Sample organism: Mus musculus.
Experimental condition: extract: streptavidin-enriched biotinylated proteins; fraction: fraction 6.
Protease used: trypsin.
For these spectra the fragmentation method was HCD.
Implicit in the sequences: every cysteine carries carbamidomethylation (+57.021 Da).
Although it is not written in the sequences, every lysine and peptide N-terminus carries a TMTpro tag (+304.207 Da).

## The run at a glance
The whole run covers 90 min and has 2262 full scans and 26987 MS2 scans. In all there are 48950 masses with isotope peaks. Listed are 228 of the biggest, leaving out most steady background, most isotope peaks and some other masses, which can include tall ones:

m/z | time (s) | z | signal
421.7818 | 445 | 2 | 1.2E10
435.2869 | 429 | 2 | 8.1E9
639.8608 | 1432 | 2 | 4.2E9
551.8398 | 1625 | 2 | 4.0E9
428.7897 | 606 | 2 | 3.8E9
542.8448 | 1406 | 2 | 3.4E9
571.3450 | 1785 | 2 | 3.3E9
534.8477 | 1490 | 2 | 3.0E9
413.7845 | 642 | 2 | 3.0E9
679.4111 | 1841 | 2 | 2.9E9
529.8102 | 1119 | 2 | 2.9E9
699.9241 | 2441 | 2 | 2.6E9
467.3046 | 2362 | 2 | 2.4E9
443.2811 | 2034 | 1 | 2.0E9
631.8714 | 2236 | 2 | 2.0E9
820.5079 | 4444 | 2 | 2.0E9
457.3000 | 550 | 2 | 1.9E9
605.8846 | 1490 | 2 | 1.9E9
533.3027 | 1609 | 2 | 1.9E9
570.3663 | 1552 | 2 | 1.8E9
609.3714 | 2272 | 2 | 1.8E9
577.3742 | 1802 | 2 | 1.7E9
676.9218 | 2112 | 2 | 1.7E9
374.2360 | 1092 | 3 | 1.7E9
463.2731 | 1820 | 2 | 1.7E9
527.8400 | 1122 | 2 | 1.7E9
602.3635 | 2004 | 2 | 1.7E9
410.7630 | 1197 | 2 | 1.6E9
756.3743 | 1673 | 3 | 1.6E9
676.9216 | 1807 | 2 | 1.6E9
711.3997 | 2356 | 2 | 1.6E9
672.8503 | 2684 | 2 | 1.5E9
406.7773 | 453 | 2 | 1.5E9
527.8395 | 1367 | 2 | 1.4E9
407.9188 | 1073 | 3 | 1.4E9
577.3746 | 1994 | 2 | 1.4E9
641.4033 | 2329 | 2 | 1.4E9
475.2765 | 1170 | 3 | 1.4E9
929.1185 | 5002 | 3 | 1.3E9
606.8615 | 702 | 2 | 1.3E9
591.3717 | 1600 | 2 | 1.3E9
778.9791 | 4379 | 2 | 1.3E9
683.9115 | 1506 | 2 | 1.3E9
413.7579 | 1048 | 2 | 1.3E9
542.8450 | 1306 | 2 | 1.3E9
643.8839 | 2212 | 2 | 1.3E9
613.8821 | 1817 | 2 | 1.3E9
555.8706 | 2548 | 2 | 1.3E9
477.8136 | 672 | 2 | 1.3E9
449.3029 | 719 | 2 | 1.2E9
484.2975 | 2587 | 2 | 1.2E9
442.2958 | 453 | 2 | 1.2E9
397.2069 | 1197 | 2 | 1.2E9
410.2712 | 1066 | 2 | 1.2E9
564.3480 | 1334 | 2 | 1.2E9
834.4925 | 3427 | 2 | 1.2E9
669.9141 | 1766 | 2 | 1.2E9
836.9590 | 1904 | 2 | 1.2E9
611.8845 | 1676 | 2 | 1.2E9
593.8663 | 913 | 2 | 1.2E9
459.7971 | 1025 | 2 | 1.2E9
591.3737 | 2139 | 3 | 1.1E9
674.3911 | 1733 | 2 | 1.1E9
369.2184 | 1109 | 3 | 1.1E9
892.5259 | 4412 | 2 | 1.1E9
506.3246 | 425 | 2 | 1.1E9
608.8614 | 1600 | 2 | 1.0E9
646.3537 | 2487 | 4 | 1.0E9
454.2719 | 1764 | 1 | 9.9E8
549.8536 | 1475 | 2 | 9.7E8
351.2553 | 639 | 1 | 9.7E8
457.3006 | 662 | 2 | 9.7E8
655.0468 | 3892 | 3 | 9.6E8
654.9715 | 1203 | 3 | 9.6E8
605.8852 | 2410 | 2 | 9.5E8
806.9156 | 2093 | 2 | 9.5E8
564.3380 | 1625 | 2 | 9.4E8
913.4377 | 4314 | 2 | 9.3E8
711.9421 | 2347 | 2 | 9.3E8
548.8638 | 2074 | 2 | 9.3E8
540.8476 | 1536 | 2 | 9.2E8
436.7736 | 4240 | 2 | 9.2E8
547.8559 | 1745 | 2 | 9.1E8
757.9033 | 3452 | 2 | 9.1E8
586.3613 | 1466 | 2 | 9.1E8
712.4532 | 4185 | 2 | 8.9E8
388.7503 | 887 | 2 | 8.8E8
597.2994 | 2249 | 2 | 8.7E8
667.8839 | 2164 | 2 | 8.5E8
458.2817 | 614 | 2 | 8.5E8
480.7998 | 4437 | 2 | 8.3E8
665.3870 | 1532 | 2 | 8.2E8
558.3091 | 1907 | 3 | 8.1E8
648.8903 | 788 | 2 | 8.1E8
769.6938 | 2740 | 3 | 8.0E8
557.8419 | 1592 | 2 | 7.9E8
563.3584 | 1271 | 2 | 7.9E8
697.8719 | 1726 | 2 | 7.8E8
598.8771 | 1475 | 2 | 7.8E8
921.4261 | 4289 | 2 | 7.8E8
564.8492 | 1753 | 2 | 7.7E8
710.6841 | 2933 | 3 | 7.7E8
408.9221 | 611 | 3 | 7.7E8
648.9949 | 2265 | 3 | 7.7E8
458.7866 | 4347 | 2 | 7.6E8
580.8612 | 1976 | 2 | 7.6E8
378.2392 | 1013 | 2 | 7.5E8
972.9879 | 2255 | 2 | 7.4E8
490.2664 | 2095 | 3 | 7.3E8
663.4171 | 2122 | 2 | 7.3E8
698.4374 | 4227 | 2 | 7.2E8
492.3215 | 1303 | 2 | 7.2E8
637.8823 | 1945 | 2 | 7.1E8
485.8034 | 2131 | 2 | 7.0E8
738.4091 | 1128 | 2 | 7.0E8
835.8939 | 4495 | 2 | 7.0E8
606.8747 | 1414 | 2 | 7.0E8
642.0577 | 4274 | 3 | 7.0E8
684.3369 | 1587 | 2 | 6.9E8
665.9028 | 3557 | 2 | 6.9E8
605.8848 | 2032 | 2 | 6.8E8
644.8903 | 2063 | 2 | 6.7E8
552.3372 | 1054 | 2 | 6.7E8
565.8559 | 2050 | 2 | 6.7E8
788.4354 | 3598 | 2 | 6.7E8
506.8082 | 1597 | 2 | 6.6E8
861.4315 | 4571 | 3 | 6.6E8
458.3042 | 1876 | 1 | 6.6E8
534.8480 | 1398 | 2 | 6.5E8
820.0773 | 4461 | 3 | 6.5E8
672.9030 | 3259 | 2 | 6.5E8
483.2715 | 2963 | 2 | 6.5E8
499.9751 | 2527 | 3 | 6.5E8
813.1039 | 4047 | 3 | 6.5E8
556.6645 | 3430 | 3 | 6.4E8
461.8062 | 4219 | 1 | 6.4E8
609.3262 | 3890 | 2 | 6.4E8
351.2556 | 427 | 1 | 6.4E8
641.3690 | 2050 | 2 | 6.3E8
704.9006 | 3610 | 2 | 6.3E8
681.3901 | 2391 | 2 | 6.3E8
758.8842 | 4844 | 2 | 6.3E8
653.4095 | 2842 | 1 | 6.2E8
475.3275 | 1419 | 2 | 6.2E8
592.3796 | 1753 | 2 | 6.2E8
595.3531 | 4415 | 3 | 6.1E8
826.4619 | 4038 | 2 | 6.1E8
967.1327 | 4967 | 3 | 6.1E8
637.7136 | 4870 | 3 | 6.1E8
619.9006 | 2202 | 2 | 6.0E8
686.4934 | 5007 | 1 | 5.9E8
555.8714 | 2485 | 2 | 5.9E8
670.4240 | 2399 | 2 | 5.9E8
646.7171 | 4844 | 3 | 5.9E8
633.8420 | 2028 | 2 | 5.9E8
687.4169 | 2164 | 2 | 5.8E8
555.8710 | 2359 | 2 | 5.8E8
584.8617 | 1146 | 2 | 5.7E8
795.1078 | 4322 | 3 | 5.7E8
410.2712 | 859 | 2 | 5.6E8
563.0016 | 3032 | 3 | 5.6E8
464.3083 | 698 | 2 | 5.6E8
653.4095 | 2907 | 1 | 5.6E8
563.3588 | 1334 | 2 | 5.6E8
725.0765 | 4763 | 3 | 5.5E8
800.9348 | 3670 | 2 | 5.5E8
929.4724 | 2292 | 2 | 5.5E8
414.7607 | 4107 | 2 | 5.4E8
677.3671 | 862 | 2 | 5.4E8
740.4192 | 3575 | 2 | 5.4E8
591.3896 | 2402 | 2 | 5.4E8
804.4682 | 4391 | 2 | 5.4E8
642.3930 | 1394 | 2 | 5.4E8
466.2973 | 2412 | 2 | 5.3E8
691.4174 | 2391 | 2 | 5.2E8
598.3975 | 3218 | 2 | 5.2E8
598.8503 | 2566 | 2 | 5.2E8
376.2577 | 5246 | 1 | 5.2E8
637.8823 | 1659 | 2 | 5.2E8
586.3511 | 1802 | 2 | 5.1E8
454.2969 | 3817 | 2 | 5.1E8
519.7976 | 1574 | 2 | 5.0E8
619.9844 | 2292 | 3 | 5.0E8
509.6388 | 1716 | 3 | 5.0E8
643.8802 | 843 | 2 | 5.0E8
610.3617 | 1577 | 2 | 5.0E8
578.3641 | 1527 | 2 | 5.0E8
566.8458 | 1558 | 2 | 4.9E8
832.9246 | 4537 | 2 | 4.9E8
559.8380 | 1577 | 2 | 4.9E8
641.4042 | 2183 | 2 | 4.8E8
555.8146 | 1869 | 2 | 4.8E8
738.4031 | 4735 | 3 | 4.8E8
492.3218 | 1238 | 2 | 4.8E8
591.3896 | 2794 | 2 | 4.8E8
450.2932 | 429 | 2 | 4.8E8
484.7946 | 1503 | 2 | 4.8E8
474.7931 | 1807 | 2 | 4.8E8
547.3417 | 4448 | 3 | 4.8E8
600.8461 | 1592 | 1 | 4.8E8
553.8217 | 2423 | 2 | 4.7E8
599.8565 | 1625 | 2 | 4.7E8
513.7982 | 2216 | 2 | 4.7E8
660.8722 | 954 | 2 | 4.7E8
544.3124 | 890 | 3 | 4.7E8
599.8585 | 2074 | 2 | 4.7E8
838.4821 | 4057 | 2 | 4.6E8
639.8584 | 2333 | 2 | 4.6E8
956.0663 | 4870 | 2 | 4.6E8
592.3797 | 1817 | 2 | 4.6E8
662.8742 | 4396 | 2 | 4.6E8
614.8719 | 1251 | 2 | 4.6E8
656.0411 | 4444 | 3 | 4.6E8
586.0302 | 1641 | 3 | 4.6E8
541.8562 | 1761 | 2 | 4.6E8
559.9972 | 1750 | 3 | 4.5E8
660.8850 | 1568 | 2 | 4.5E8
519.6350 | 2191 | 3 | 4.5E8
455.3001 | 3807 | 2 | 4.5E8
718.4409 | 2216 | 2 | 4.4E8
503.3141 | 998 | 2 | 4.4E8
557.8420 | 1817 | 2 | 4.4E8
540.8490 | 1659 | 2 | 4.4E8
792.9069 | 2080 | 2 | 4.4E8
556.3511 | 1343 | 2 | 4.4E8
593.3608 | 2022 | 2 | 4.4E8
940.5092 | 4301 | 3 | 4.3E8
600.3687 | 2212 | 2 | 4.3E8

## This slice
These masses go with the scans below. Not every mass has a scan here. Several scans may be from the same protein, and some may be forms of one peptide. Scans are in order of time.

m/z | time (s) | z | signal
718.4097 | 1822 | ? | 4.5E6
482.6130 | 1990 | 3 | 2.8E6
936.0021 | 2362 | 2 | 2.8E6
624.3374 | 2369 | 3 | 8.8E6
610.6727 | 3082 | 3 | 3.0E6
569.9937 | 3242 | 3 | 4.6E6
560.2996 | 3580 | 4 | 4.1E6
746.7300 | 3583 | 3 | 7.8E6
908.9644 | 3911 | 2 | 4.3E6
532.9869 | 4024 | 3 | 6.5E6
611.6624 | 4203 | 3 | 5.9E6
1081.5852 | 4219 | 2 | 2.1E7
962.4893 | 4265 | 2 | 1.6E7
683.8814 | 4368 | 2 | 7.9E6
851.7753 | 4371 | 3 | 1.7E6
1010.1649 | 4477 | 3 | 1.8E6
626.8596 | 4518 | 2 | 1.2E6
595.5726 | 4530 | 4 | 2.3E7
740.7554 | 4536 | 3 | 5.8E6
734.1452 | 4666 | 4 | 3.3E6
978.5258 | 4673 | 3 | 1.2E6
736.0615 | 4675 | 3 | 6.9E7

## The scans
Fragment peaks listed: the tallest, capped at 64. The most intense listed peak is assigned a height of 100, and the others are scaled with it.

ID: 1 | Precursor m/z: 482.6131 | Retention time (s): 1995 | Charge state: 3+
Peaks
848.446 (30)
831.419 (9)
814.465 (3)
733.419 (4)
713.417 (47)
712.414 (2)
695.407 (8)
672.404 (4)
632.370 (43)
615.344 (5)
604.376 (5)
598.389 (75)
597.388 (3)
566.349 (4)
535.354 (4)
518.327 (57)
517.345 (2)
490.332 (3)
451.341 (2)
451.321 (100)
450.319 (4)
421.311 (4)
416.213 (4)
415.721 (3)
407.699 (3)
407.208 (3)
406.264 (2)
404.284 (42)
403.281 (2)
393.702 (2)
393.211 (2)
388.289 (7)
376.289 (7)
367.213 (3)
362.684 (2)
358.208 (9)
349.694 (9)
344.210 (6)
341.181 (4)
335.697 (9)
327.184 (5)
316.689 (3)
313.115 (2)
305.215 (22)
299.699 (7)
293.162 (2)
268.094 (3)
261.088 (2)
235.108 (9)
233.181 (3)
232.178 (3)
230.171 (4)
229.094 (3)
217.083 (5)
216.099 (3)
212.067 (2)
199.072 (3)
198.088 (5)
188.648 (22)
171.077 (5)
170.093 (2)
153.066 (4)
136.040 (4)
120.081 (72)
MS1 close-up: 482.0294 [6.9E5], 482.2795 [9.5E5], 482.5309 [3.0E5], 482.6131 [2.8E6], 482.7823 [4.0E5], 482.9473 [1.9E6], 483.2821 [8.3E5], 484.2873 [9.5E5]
Peak assignments:
immonium F	120.081
internal-NT-H2O	198.088
internal-TD-H2O	199.072
internal-NT	216.099
internal-TD	217.083
internal-NN	229.094
y2^2	299.699
whole tag	305.215
a1	376.289
b1	404.284
y1	451.321
a2	490.332
b2	518.327
y2	598.389
a3	604.376
b3-NH3	615.344
b3	632.370
y3-H2O	695.407
y3	713.417
b4	733.419
y4	814.465
b5-NH3	831.419
b5	848.446
Candidate peptides:
1. VNNTDFK (confidence 0.99)

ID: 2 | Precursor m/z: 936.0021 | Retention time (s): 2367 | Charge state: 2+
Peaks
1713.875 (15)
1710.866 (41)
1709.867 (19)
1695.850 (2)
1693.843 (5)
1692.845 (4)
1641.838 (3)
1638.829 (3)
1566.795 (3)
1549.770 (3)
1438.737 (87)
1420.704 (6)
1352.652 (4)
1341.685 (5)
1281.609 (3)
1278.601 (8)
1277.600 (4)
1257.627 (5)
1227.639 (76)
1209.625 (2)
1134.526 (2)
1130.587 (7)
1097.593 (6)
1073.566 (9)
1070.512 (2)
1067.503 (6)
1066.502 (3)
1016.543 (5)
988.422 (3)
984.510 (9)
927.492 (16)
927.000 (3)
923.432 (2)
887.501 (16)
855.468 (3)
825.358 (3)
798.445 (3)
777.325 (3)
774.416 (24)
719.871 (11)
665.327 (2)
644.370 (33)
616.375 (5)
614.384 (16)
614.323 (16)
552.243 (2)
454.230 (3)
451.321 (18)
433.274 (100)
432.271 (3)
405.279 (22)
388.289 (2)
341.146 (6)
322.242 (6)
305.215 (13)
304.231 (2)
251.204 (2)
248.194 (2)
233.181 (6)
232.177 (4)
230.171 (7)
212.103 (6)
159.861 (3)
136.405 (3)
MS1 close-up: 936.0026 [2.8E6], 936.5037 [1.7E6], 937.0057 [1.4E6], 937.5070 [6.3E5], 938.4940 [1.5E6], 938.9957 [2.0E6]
Peak assignments:
internal-PN	212.103
whole tag	305.215
internal-PGGE	341.146
a1	405.279
b1	433.274
y1	451.321
internal-PGGEL	454.230
internal-PNPGGE	552.243
y8^2	614.323
y2	614.384
a3	616.375
b3	644.370
y10^2	719.871
y3	774.416
b5	798.445
b6	855.468
y4	887.501
precursor-H2O^2	927.000
precursor-NH3^2	927.492
b7	984.510
y5	1016.543
y6	1073.566
b8	1097.593
y7	1130.587
y8-H2O	1209.625
y8	1227.639
b9	1257.627
y9	1341.685
y10	1438.737
Candidate peptides:
1. QPNPGGELCYK (confidence 0.99)

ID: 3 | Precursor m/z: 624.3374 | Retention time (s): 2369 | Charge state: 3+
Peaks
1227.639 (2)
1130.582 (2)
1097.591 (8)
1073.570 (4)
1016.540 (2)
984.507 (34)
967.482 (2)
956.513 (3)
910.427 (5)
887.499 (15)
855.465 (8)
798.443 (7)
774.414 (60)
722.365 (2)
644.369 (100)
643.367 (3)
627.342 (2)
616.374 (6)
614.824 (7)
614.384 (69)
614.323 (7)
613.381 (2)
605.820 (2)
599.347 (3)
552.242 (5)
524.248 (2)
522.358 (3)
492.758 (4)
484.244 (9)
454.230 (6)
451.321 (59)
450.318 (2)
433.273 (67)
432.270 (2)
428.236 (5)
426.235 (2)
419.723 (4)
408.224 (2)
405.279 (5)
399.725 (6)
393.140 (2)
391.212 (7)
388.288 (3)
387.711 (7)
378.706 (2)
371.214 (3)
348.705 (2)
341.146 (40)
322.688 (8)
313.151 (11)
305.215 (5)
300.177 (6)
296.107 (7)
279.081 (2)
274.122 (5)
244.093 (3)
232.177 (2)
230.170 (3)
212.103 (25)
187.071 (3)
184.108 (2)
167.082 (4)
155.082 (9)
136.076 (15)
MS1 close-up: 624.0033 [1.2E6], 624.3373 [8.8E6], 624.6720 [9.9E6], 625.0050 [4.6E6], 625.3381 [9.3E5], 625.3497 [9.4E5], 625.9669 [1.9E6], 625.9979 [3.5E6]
The same neutral mass as scan 2, at another charge and at about the same time. Shared peaks include that scan's y2, y3, y4, y5, y6, y7, y8 and y8^2.
Peak assignments:
immonium Y	136.076
internal-PG	155.082
internal-PN-CO	184.108
internal-GE	187.071
internal-PN	212.103
internal-GGE	244.093
internal-LC	274.122
whole tag	305.215
internal-PGGE	341.146
y3^2	387.711
a1	405.279
b1	433.273
y1	451.321
internal-PGGEL	454.230
internal-PNPGGE	552.242
y8^2	614.323
y2	614.384
y8^2 M+1	614.824
a3	616.374
b3-NH3	627.342
b3	644.369
y3	774.414
b5	798.443
b6	855.465
y4	887.499
a7	956.513
b7-NH3	967.482
b7	984.507
y5	1016.540
y6	1073.570
b8	1097.591
y7	1130.582
y8	1227.639
Candidate peptides:
1. QPNPGGELCYK (confidence 0.99)

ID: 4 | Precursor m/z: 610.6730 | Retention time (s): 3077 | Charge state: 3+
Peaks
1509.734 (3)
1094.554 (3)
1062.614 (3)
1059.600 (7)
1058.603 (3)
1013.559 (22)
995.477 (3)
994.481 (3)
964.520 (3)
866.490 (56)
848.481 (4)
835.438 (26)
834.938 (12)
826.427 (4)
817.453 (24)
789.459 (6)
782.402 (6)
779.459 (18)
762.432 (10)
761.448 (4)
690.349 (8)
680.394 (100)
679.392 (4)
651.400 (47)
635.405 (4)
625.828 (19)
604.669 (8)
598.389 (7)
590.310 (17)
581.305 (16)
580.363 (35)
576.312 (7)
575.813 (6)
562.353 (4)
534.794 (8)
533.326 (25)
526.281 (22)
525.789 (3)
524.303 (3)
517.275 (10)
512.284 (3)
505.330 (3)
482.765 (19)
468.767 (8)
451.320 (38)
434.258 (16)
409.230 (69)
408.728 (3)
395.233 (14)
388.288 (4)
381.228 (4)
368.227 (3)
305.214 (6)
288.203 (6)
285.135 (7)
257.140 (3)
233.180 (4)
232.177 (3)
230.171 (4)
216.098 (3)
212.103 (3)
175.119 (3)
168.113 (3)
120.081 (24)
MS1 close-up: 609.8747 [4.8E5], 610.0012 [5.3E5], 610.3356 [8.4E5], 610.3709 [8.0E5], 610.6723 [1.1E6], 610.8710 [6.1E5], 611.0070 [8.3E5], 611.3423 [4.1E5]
Peak assignments:
immonium F	120.081
internal-SQ	216.098
internal-FH-CO	257.140
internal-FH	285.135
whole tag	305.214
y4-H2O^2	381.228
b4^2	409.230
b1	434.258
y1	451.320
b5^2	482.765
a2	505.330
b6-H2O^2	517.275
b6^2	526.281
b2	533.326
y2-H2O	562.353
y7^2	575.813
y7^2 M+1	576.312
y2	580.363
b7-H2O^2	581.305
b7^2	590.310
precursor-H2O^3	604.669
b8^2	625.828
y3	651.400
b3	680.394
b9^2	690.349
y4-H2O	761.448
y4-NH3	762.432
y4	779.459
a4	789.459
b4	817.453
y5-H2O	848.481
y5	866.490
b5	964.520
y6	1013.559
Candidate peptides:
1. EVFHFSQAEK (confidence 0.99)

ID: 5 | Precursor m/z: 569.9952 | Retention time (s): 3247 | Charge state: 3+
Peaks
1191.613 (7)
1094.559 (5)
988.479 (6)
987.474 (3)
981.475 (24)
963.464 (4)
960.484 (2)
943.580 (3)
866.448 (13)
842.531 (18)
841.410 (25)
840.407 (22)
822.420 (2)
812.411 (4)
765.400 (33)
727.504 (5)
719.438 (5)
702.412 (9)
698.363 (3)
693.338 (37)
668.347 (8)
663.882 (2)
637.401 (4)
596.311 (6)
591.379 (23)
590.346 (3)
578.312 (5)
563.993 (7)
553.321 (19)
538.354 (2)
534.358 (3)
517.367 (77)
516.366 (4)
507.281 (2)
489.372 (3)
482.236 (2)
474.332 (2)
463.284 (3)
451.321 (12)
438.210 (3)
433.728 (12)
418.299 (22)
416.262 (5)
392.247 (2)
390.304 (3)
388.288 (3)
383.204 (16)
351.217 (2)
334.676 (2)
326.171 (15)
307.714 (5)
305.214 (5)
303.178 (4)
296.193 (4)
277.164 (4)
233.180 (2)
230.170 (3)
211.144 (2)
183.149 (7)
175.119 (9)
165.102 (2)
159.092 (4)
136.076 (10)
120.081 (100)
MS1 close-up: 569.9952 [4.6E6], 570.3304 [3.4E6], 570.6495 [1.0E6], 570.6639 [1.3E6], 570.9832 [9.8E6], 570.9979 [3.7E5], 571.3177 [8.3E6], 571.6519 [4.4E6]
Peak assignments:
y1	175.119
internal-PI-CO	183.149
internal-PI	211.144
y4^2	277.164
y2	303.178
whole tag	305.214
internal-PID	326.171
y5^2	334.676
y6^2	383.204
a1	390.304
y3	416.262
b1	418.299
y7^2	433.728
y8-H2O^2	482.236
a2	489.372
b2	517.367
y4	553.321
precursor-H2O^3	563.993
y10^2	596.311
y5	668.347
b4	727.504
y6	765.400
b5	842.531
y7	866.448
b6	943.580
y8-H2O	963.464
y8	981.475
y9	1094.559
y10	1191.613
Candidate peptides:
1. LVPIDTPDHLQR (confidence 0.99)

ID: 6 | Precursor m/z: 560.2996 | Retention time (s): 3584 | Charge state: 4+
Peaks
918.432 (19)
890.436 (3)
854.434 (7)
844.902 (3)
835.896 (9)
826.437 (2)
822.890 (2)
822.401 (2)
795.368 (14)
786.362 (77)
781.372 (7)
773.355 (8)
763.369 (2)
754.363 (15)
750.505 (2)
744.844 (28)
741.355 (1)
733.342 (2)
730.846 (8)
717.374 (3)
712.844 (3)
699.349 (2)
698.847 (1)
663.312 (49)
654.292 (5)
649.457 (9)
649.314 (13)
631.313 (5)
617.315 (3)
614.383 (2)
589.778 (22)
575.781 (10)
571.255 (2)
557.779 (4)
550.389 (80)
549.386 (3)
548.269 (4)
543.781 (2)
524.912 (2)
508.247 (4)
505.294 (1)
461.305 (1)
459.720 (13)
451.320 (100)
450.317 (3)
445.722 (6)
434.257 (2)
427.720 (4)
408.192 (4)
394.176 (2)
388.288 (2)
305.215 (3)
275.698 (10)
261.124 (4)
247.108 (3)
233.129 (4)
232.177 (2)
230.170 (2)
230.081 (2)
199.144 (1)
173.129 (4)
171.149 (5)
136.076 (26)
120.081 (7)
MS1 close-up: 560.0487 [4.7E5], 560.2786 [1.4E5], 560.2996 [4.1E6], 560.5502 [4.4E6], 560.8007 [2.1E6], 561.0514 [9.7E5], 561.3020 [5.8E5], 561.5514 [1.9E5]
Peak assignments:
immonium F	120.081
immonium Y	136.076
internal-VV-CO	171.149
internal-VV	199.144
internal-PY-CO	233.129
internal-PY	261.124
y2^2	275.698
whole tag	305.215
internal-PYF	408.192
b1	434.257
y1	451.320
b5^2	459.720
b2	505.294
b6^2	508.247
y2	550.389
internal-PYFY	571.255
b7^2	589.778
y3	649.457
b8^2	663.312
b4-CH4SO	717.374
b9^2	744.844
y4	750.505
b4-H2O	763.369
b4	781.372
b10-H2O^2	786.362
b10^2	795.368
b11-H2O^2	835.896
b11^2	844.902
b5-CH4SO	854.434
a5	890.436
b5	918.432
Candidate peptides:
1. EAM(ox)EHPYFYTVVK (confidence 0.99)

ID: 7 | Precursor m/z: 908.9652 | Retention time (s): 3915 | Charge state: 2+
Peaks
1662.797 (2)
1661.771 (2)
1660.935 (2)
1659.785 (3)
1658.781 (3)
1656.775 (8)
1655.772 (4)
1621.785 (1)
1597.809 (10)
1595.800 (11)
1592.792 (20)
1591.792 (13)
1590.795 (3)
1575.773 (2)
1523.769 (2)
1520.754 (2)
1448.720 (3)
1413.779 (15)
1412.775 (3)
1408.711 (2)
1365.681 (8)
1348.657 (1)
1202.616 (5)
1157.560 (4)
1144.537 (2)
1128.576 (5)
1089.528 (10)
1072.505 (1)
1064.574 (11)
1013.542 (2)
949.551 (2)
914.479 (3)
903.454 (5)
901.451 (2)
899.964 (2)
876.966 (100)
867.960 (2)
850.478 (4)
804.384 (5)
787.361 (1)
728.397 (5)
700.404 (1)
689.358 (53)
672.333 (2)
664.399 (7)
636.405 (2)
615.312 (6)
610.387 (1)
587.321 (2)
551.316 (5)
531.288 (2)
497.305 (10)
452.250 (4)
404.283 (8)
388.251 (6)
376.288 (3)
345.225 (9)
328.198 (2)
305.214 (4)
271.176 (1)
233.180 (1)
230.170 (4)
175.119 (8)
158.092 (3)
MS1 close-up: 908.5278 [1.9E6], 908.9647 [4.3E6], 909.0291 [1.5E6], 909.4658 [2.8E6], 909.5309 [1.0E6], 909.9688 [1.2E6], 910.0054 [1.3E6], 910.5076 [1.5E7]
Peak assignments:
y1-NH3	158.092
y1	175.119
y2-NH3	271.176
whole tag	305.214
y3-NH3	328.198
y3	345.225
b1	452.250
y5	531.288
b2-CH4SO	551.316
a2	587.321
b2	615.312
b3-CH4SO	664.399
y7-NH3	672.333
y7	689.358
a3	700.404
b3	728.397
y8-NH3	787.361
y8	804.384
b4-CH4SO	850.478
precursor-CH4SO^2	876.966
precursor-H2O^2	899.964
y9	903.454
b4	914.479
b5-CH4SO	949.551
b5	1013.542
b6-CH4SO	1064.574
y10-NH3	1072.505
y10	1089.528
b6	1128.576
y11	1202.616
y12-NH3	1348.657
y12	1365.681
b10-CH4SO	1408.711
Candidate peptides:
1. M(ox)YIWVDGTGEGLR (confidence 0.99)

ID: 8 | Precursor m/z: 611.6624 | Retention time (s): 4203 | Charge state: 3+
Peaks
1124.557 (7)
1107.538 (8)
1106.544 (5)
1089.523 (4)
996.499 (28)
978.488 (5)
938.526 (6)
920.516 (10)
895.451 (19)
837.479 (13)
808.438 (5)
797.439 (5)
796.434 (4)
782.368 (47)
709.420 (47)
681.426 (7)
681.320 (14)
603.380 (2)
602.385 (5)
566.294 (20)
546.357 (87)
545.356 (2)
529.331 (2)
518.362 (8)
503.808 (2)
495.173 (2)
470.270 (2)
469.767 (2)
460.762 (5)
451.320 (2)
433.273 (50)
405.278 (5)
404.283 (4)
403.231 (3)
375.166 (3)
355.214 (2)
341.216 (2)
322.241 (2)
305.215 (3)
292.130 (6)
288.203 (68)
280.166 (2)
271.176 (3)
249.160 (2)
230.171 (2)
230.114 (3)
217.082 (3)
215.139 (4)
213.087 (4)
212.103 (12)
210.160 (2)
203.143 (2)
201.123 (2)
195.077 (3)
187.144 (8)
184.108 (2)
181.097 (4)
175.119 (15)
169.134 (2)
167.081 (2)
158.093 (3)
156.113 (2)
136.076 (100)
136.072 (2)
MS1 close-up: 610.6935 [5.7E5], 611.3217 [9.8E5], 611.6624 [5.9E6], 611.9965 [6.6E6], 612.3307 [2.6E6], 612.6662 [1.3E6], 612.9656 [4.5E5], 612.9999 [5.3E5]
Peak assignments:
immonium Y	136.076
y1-NH3	158.093
y1	175.119
internal-TL-CO	187.144
internal-QT-H2O	212.103
internal-TL	215.139
internal-TD	217.082
internal-QT	230.114
y2-NH3	271.176
y2	288.203
internal-YQ	292.130
whole tag	305.215
y3	403.231
a1	405.278
b1	433.273
internal-TDYD	495.173
a2	518.362
b2-NH3	529.331
b2	546.357
y4	566.294
y5	681.320
a3	681.426
b3	709.420
y6	782.368
b4	837.479
y7	895.451
b5-H2O	920.516
b5	938.526
y8-H2O	978.488
y8	996.499
y9-H2O	1106.544
y9-NH3	1107.538
y9	1124.557
Candidate peptides:
1. QLYQTLTDYDIR (confidence 0.99)

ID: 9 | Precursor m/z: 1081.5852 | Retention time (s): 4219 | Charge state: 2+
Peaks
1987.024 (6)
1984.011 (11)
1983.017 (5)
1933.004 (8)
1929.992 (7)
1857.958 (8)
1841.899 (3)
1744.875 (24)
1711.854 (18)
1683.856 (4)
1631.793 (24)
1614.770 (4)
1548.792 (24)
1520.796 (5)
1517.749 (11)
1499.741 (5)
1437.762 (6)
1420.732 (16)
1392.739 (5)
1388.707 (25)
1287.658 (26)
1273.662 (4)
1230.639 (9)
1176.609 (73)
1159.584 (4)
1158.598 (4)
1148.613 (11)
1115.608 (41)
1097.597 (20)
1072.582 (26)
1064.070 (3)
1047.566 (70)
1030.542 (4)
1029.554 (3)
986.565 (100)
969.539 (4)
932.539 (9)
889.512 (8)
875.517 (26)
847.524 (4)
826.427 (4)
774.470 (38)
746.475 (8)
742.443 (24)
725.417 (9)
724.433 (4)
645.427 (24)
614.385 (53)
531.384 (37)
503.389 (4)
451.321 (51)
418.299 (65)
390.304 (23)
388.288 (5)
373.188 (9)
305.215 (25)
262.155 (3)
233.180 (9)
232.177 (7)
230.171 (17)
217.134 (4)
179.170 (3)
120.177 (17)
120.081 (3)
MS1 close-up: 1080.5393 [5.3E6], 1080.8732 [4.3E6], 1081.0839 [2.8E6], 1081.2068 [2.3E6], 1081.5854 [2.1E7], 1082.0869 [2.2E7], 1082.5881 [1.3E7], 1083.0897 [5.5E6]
Peak assignments:
immonium F	120.081
whole tag	305.215
internal-PFQ	373.188
a1	390.304
b1	418.299
y1	451.321
a2	503.389
b2	531.384
y2	614.385
b3	645.427
y3-H2O	724.433
y3-NH3	725.417
y3	742.443
a4	746.475
b4	774.470
a5	847.524
b5	875.517
y4	889.512
b6	932.539
y5-NH3	969.539
y5	986.565
b7-H2O	1029.554
b7-NH3	1030.542
b7	1047.566
precursor-H2O^2	1072.582
y6-H2O	1097.597
y6	1115.608
a8	1148.613
b8-H2O	1158.598
b8-NH3	1159.584
b8	1176.609
y7	1230.639
b9	1273.662
y8	1287.658
y9	1388.707
a10	1392.739
b10	1420.732
y10-H2O	1499.741
y10	1517.749
a11	1520.796
b11	1548.792
y11-NH3	1614.770
y11	1631.793
a12	1683.856
b12	1711.854
y12	1744.875
Candidate peptides:
1. LLNETGDEPFQYK (confidence 0.99)

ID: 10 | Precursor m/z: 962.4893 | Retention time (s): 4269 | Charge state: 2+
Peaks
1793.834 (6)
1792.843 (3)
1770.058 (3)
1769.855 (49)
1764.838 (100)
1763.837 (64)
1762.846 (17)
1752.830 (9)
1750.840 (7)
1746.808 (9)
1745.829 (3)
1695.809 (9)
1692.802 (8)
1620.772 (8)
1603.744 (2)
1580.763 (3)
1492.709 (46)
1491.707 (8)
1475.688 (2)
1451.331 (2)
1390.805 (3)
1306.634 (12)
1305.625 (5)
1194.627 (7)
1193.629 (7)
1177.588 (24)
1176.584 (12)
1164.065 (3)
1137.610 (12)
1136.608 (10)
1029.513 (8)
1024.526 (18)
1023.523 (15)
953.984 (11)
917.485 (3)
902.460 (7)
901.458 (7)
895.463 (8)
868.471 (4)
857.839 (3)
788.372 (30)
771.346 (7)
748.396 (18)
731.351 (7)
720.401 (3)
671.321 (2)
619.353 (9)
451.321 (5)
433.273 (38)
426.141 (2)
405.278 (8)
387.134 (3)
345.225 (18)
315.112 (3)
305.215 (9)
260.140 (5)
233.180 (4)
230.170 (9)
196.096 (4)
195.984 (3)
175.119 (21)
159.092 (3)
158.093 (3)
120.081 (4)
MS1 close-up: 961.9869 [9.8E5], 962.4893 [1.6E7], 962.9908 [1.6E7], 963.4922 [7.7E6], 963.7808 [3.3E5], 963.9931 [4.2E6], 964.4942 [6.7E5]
Peak assignments:
immonium F	120.081
y1-NH3	158.093
immonium W	159.092
y1	175.119
whole tag	305.215
internal-GPC	315.112
y3	345.225
internal-PCE	387.134
a1	405.278
b1	433.273
b2	619.353
a3	720.401
y6	731.351
b3	748.396
y7-NH3	771.346
y7	788.372
b4	895.463
y8	901.458
y8 M+1	902.460
precursor-NH3^2	953.984
b5	1023.523
b5 M+1	1024.526
y9	1029.513
b6	1136.608
b6 M+1	1137.610
y10	1176.584
b7	1193.629
b7 M+1	1194.627
y11	1305.625
y12	1491.707
Candidate peptides:
1. QWEFQIGPCEGIR (confidence 0.99)

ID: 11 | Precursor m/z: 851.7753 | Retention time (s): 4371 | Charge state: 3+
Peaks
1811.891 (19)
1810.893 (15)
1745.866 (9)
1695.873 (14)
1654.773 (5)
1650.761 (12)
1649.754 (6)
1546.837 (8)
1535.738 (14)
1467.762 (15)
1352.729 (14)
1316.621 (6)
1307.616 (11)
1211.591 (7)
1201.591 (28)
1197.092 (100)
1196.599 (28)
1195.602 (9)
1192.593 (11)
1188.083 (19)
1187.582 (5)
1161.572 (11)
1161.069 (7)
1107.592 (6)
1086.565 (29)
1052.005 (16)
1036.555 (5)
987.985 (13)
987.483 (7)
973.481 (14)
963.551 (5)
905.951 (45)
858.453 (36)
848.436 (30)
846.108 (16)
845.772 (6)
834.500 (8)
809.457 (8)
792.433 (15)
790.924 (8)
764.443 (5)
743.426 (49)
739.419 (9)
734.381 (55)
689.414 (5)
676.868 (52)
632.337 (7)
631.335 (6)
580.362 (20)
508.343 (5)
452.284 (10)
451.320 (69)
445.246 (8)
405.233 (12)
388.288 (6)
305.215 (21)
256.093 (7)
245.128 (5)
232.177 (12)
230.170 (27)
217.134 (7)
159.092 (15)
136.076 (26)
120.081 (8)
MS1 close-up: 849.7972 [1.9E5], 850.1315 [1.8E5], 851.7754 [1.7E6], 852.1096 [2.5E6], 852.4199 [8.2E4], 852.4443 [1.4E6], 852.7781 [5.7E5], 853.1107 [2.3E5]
Peak assignments:
immonium F	120.081
immonium Y	136.076
internal-PF-CO	217.134
internal-PF	245.128
whole tag	305.215
b4^2	405.233
b5-NH3^2	445.246
y1	451.320
b1	452.284
y2	580.362
b9^2	676.868
b10^2	734.381
y3	743.426
b11^2	790.924
b4-NH3	792.433
b4	809.457
precursor-H2O^3	845.772
precursor-NH3^3	846.108
b12^2	848.436
y4	858.453
b13^2	905.951
y5	973.481
b14^2	987.483
b14^2 M+1	987.985
b6-NH3	1036.555
b15^2	1052.005
y6	1086.565
b7-NH3	1107.592
y7	1201.591
y8	1316.621
b9	1352.729
b10	1467.762
b12	1695.873
b13	1810.893
b13 M+1	1811.891
Candidate peptides:
1. FSNRPFALDDLDDYEK (confidence 0.99)

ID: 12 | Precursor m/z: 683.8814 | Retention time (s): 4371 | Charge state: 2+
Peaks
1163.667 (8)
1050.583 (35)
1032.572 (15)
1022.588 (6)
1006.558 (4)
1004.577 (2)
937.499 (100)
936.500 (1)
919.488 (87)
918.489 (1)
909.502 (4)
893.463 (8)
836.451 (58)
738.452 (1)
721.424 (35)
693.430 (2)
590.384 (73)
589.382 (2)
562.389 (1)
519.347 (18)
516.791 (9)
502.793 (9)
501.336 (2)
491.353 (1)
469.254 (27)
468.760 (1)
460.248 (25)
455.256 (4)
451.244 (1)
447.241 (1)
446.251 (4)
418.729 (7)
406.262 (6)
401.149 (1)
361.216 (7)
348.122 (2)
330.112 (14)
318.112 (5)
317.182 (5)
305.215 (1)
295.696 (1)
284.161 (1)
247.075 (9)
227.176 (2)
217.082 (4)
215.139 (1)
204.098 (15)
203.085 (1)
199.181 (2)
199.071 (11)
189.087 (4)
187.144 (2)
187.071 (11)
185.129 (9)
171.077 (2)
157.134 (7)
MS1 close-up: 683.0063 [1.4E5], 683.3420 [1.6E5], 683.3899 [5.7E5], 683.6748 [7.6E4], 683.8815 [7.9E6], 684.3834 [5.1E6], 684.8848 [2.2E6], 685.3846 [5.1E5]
Peak assignments:
internal-LA-CO	157.134
internal-LA	185.129
y2-NH3	187.071
internal-TI-CO	187.144
internal-DT-CO	189.087
internal-DT-H2O	199.071
internal-IL-CO	199.181
internal-AM	203.085
y2	204.098
internal-TI	215.139
internal-DT	217.082
internal-IL	227.176
internal-MD	247.075
whole tag	305.215
y3	317.182
internal-AMD	318.112
internal-MDT-H2O	330.112
internal-MDT	348.122
b1	406.262
a2	491.353
b2-H2O	501.336
b2	519.347
a3	562.389
b3	590.384
a4	693.430
b4	721.424
b5	836.451
a6	909.502
b6-H2O	919.488
b6	937.499
a7	1022.588
b7-H2O	1032.572
b7	1050.583
b8	1163.667
Candidate peptides:
1. TLAMDTILAN (confidence 0.99)

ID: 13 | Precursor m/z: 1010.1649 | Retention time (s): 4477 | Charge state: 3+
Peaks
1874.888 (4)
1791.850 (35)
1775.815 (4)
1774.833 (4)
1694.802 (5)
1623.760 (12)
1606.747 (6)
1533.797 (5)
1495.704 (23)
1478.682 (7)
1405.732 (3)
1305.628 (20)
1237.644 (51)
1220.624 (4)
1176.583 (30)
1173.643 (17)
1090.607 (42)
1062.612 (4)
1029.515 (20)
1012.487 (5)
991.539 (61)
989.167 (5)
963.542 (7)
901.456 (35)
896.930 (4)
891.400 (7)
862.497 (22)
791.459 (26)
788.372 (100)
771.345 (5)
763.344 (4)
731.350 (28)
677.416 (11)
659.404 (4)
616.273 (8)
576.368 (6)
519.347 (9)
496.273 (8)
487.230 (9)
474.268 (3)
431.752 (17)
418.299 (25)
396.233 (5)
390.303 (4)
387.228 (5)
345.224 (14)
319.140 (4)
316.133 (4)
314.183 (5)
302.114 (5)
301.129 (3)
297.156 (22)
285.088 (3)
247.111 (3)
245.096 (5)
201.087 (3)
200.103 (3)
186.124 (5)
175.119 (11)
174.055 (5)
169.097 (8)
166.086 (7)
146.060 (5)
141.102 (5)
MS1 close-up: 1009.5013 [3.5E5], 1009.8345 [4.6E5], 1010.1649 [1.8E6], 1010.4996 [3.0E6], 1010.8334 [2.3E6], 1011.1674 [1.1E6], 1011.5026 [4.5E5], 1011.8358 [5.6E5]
Against scan 10, this peptide measures about 1104.51 Da heavier. Shared peaks include that scan's y1, y3, y6, y7, y8, y9, y10 and y11.
Peak assignments:
internal-PA-CO	141.102
internal-PA	169.097
y1	175.119
internal-AQ	200.103
internal-AE	201.087
internal-M(ox)P	245.096
internal-VM(ox)	247.111
internal-PAQ	297.156
internal-M(ox)PA	316.133
internal-QW(kyn)	319.140
y3	345.224
a1	390.303
b1	418.299
y4	474.268
internal-PAQW(kyn)	487.230
b2	519.347
b3	576.368
internal-PAQW(kyn)E	616.273
b4-H2O	659.404
b4	677.416
y6	731.350
internal-PAQW(kyn)EF	763.344
y7-NH3	771.345
y7	788.372
b5	791.459
b6	862.497
y8	901.456
a7	963.542
b7	991.539
y9-NH3	1012.487
y9	1029.515
a8	1062.612
b8	1090.607
b9-CH4SO	1173.643
y10	1176.583
b9-NH3	1220.624
b9	1237.644
y11	1305.628
b11	1405.732
y12-NH3	1478.682
y12	1495.704
b12	1533.797
y13-NH3	1606.747
y13	1623.760
y14	1694.802
y15-NH3	1774.833
y15	1791.850
y16-CH4SO	1874.888
Candidate peptides:
1. ITGTNAEVM(ox)PAQW(kyn)EFQIGPCEGIR (confidence 0.90)

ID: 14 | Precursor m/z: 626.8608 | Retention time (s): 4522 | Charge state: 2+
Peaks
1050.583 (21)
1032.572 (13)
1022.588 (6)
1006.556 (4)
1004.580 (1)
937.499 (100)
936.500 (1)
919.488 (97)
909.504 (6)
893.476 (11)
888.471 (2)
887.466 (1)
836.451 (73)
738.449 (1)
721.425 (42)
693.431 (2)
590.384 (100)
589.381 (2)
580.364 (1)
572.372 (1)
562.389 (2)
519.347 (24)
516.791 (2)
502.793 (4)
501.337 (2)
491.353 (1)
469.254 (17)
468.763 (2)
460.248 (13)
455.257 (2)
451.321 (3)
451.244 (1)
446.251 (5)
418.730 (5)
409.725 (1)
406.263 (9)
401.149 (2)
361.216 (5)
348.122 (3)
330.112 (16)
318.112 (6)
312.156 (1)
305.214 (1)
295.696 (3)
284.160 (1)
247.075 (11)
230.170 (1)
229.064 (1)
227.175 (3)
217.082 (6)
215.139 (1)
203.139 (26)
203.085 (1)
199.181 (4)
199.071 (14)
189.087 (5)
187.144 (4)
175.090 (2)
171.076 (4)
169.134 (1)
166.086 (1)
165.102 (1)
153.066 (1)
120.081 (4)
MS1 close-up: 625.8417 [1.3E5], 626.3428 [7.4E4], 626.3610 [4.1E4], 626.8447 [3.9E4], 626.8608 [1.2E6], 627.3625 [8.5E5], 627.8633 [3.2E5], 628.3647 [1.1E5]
Relative to scan 12, the neutral mass is about 114.04 Da lighter. The peaks in common include scan 12's b1, b2, b3, b4, b5, b6 and b7. Moved by the same mass: scan 12's y3 to 203.139 (y2 here).
Peak assignments:
internal-AM-CO	175.090
internal-TI-CO	187.144
internal-DT-CO	189.087
internal-DT-H2O	199.071
internal-IL-CO	199.181
internal-AM	203.085
y2	203.139
internal-TI	215.139
internal-DT	217.082
internal-IL	227.175
internal-MD	247.075
whole tag	305.214
internal-AMD	318.112
internal-MDT-H2O	330.112
internal-MDT	348.122
b1	406.263
a2	491.353
b2-H2O	501.337
b2	519.347
a3	562.389
b3-H2O	572.372
b3	590.384
a4	693.431
b4	721.425
b5	836.451
a6	909.504
b6-H2O	919.488
b6	937.499
a7	1022.588
b7-H2O	1032.572
b7	1050.583
Candidate peptides:
1. TLAMDTILA (confidence 0.99)

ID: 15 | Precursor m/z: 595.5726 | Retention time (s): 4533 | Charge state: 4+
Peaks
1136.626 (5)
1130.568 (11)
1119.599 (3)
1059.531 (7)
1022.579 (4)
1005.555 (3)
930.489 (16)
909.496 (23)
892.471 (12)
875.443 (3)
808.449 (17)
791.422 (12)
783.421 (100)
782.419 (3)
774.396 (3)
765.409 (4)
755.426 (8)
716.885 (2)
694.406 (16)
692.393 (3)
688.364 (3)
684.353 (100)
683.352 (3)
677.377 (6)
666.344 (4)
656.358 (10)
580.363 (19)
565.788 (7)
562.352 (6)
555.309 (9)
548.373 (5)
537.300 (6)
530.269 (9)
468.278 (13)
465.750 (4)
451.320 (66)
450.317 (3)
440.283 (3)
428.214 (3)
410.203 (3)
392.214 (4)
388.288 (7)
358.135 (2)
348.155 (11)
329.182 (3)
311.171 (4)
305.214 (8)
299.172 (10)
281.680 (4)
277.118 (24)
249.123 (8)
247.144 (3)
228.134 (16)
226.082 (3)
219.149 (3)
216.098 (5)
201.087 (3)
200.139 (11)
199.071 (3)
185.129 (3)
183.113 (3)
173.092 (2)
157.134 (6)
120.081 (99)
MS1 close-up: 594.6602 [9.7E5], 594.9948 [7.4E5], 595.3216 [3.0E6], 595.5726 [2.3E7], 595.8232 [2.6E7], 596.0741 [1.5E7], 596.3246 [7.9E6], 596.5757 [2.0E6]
Peak assignments:
immonium F	120.081
internal-AI-CO	157.134
internal-EA-CO	173.092
internal-AI	185.129
internal-IN-CO	200.139
internal-EA	201.087
internal-TN	216.098
internal-VF-CO	219.149
internal-IN	228.134
internal-VF	247.144
internal-FE-CO	249.123
internal-FE	277.118
y2-H2O^2	281.680
internal-AIN	299.172
whole tag	305.214
internal-NIT-H2O	311.171
internal-NIT	329.182
internal-FEA	348.155
internal-NNE	358.135
internal-EAIN	428.214
a1	440.283
y1	451.320
b1	468.278
b2-H2O	537.300
b2	555.309
y2-H2O	562.352
y2	580.363
a3	656.358
b3-H2O	666.344
y3-NH3	677.377
b3	684.353
y3	694.406
y10-NH3^2	716.885
a4	755.426
b4-H2O	765.409
b4	783.421
y4-NH3	791.422
y4	808.449
y5-NH3	892.471
y5	909.496
b5	930.489
y6-NH3	1005.555
y6	1022.579
b6	1059.531
y7-NH3	1119.599
b7	1130.568
y7	1136.626
Candidate peptides:
1. YSEVFEAINITNNEK (confidence 0.99)

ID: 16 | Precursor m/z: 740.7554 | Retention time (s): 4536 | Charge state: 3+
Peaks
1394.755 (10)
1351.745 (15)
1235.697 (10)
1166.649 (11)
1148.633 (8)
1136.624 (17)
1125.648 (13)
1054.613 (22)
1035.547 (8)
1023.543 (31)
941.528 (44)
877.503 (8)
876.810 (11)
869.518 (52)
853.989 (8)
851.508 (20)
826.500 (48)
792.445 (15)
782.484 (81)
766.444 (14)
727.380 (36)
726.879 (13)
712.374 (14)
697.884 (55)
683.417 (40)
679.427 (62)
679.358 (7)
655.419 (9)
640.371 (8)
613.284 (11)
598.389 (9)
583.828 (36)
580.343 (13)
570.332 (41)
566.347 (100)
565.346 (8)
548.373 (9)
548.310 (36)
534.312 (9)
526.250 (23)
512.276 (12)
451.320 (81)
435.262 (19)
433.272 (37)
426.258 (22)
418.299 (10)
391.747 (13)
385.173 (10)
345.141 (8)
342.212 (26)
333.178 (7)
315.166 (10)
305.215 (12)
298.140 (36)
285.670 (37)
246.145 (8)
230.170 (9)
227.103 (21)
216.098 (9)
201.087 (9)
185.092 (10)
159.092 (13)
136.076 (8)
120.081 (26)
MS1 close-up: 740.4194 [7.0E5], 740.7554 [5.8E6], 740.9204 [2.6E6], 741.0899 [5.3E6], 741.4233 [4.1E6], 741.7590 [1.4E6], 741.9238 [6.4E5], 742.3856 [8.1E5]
Peak assignments:
immonium F	120.081
internal-SP	185.092
internal-EA	201.087
internal-PE	227.103
b2^2	285.670
internal-PEA	298.140
whole tag	305.215
b3^2	342.212
internal-SPEA	385.173
b4^2	391.747
b5-H2O^2	426.258
b1	433.272
b5^2	435.262
y1	451.320
internal-PEALD	526.250
b7^2	548.310
y2	566.347
b2	570.332
b8^2	583.828
b9^2	640.371
a3	655.419
y3	679.427
b3	683.417
b10^2	697.884
b4	782.484
y4	826.500
b5-H2O	851.508
b5	869.518
y5	941.528
y6	1054.613
y7	1125.648
b8-H2O	1148.633
b8	1166.649
y9	1351.745
b10	1394.755
Candidate peptides:
1. QHLVSPEALDFLDK (confidence 0.99)

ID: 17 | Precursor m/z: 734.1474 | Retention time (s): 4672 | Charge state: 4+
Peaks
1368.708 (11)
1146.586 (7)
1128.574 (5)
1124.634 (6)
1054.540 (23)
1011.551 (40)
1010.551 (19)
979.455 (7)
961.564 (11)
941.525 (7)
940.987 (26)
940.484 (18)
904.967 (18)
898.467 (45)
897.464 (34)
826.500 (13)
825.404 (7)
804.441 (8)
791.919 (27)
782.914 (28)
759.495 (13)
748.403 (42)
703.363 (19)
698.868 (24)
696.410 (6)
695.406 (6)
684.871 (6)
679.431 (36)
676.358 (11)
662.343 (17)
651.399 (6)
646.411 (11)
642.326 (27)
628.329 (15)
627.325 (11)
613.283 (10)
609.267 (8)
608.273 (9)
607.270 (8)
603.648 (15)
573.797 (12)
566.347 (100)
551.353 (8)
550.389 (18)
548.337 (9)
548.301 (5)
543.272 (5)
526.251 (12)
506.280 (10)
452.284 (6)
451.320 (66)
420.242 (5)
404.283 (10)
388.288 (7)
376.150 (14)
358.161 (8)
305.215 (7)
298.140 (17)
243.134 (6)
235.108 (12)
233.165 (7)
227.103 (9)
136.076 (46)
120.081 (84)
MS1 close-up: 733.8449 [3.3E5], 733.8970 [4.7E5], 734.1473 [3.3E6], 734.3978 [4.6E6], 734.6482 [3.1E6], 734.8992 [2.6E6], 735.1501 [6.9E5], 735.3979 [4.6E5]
Relative to scan 16, the neutral mass is about 713.32 Da heavier. Recurring here: scan 16's y1, y2, y3, y4 and y5. Moved by the same mass, divided by the ion's charge: that scan's b1 to 1146.586 (b7 here), b2^2 to 642.326 (b8^2 here), b3^2 to 698.868 (b9^2 here), b4^2 to 748.403 (b10^2 here), b5^2 to 791.919 (b11^2 here).
Peak assignments:
immonium F	120.081
internal-PE	227.103
internal-PEA	298.140
whole tag	305.215
y1	451.320
b1	452.284
internal-PEALD	526.251
y2-H2O	548.337
b2	551.353
y2	566.347
b7^2	573.797
b13^3	603.648
b14^3	627.325
b8^2	642.326
y3	679.431
b9^2	698.868
b16^3	703.363
b10^2	748.403
b11-H2O^2	782.914
b11^2	791.919
y4	826.500
b13^2	904.967
b14^2	940.484
b14^2 M+1	940.987
y5	941.525
b16^2	1054.540
b7-H2O	1128.574
b7	1146.586
Candidate peptides:
1. FVHSENQHLVSPEALDFLDK (confidence 0.99)

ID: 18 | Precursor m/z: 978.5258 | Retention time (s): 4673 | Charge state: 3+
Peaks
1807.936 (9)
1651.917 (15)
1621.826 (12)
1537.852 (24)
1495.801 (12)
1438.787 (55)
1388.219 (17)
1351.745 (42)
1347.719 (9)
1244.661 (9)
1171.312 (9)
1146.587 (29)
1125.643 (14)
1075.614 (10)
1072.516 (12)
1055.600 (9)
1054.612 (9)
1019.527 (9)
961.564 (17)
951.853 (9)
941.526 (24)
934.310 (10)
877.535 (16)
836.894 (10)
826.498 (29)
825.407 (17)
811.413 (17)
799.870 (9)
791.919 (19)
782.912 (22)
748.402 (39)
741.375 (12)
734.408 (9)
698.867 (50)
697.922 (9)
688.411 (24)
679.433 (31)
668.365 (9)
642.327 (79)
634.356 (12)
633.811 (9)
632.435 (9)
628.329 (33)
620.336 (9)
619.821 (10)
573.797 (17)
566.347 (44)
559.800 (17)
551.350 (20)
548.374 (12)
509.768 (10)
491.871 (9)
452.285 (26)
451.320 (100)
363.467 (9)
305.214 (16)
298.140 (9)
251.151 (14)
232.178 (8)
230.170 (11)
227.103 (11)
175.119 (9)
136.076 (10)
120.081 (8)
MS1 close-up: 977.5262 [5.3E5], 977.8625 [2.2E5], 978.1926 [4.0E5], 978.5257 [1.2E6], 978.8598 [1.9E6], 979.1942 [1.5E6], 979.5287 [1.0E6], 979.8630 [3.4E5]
Same neutral mass as scan 17, in a different charge state and at about the same time. Shared peaks include scan 17's b9^2, b10^2, b11^2, y1, y2, y3, y4 and y5.
Peak assignments:
immonium F	120.081
internal-PE	227.103
internal-HL	251.151
internal-PEA	298.140
whole tag	305.214
y1	451.320
b1	452.285
b6^2	509.768
b2	551.350
y2	566.347
b7^2	573.797
b8-NH3^2	633.811
b8^2	642.327
y3	679.433
b3	688.411
b9^2	698.867
b10^2	748.402
b11-H2O^2	782.912
b11^2	791.919
y4	826.498
y5	941.526
y6	1054.612
y7	1125.643
b7	1146.587
y9	1351.745
y10	1438.787
b10	1495.801
y11	1537.852
Candidate peptides:
1. FVHSENQHLVSPEALDFLDK (confidence 0.99)

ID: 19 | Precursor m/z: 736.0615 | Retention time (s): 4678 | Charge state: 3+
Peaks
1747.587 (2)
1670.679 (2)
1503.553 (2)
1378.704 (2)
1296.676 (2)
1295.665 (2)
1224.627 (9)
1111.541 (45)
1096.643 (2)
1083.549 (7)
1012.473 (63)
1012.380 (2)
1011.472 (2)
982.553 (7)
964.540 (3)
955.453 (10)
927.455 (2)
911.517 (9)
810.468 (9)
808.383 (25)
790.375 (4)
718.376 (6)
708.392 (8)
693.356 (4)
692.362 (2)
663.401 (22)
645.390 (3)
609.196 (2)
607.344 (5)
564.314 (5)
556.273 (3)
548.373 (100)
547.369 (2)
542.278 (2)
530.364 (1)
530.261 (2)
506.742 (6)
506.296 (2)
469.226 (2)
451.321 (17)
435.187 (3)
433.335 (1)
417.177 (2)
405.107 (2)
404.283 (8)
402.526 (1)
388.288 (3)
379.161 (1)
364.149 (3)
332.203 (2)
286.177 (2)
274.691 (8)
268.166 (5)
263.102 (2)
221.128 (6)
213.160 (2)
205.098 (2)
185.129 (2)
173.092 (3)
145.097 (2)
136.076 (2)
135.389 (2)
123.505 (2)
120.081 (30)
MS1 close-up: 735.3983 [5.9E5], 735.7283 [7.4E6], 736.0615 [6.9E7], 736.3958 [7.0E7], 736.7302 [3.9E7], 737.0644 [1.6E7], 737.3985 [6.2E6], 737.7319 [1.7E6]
Peak assignments:
immonium F	120.081
internal-AT-CO	145.097
internal-AT	173.092
internal-IA	185.129
internal-FG	205.098
internal-VI	213.160
internal-DF	263.102
internal-IAT-H2O	268.166
y2^2	274.691
internal-IAT	286.177
y3^2	332.203
internal-TFD	364.149
b1	404.283
internal-CED	405.107
internal-ATFD	435.187
y1	451.321
y2-H2O	530.364
y2	548.373
b2	564.314
y3-H2O	645.390
y3	663.401
b3	693.356
b4-H2O	790.375
b4	808.383
y4	810.468
y5	911.517
a5	927.455
b5	955.453
y6-H2O	964.540
y6	982.553
b6	1012.473
a7	1083.549
b7	1111.541
b8	1224.627
b9	1295.665
b9 M+1	1296.676
b10-H2O	1378.704
Candidate peptides:
1. VCEDFGVIATFDPK (confidence 0.99)

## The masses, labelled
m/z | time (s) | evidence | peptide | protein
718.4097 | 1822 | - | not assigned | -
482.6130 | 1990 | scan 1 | VNNTDFK | Csnk2a1
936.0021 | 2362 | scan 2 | QPNPGGELCYK | Ttll12
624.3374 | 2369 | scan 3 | QPNPGGELCYK | Ttll12
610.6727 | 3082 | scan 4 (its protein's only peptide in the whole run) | EVFHFSQAEK | Maea (rests on one peptide)
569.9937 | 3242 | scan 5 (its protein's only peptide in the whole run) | LVPIDTPDHLQR | Hectd3 (rests on one peptide)
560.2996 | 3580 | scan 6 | EAM(ox)EHPYFYTVVK | Csnk2a1
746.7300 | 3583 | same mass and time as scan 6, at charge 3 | EAM(ox)EHPYFYTVVK | Csnk2a1
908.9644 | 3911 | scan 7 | M(ox)YIWVDGTGEGLR | Glul
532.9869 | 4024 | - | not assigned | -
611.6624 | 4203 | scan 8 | QLYQTLTDYDIR | Csnk2a1
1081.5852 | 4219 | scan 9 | LLNETGDEPFQYK | Glul
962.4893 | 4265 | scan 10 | QWEFQIGPCEGIR | Glul
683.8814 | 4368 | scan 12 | TLAMDTILAN | Gnpda1 (or a close relative)
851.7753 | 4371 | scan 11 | FSNRPFALDDLDDYEK | Ttll12
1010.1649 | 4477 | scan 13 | ITGTNAEVM(ox)PAQW(kyn)EFQIGPCEGIR | Glul
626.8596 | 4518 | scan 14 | TLAMDTILA | Gnpda1 (or a close relative)
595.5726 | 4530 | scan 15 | YSEVFEAINITNNEK | Csnk2a1
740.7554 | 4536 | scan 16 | QHLVSPEALDFLDK | Csnk2a1
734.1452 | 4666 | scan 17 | FVHSENQHLVSPEALDFLDK | Csnk2a1
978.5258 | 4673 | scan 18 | FVHSENQHLVSPEALDFLDK | Csnk2a1
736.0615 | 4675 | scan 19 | VCEDFGVIATFDPK | Glul

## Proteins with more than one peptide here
- Scans 1, 6, 8, 15, 16, 17 and 18: 6 peptides of Casein kinase II subunit alpha (Csnk2a1, Q60737). These scans cover residues 50-64, 116-134, 284-303 and 317-329 of its 391 residues.
- Scans 2, 3 and 11: 2 peptides of Tubulin--tyrosine ligase-like protein 12 (Ttll12, Q3UDE2). These scans cover residues 85-95 and 490-505 of its 639 residues.
- Scans 7, 9, 10, 13 and 19: 5 peptides of Glutamine synthetase (Glul, P15105). These scans cover residues 29-41, 190-213, 228-241 and 360-372 of its 373 residues.
- Scans 12 and 14: 2 peptides of Glucosamine-6-phosphate deaminase 1 (Gnpda1, O88958). These scans cover residues 161-170 of its 289 residues. Each could also come from a close relative.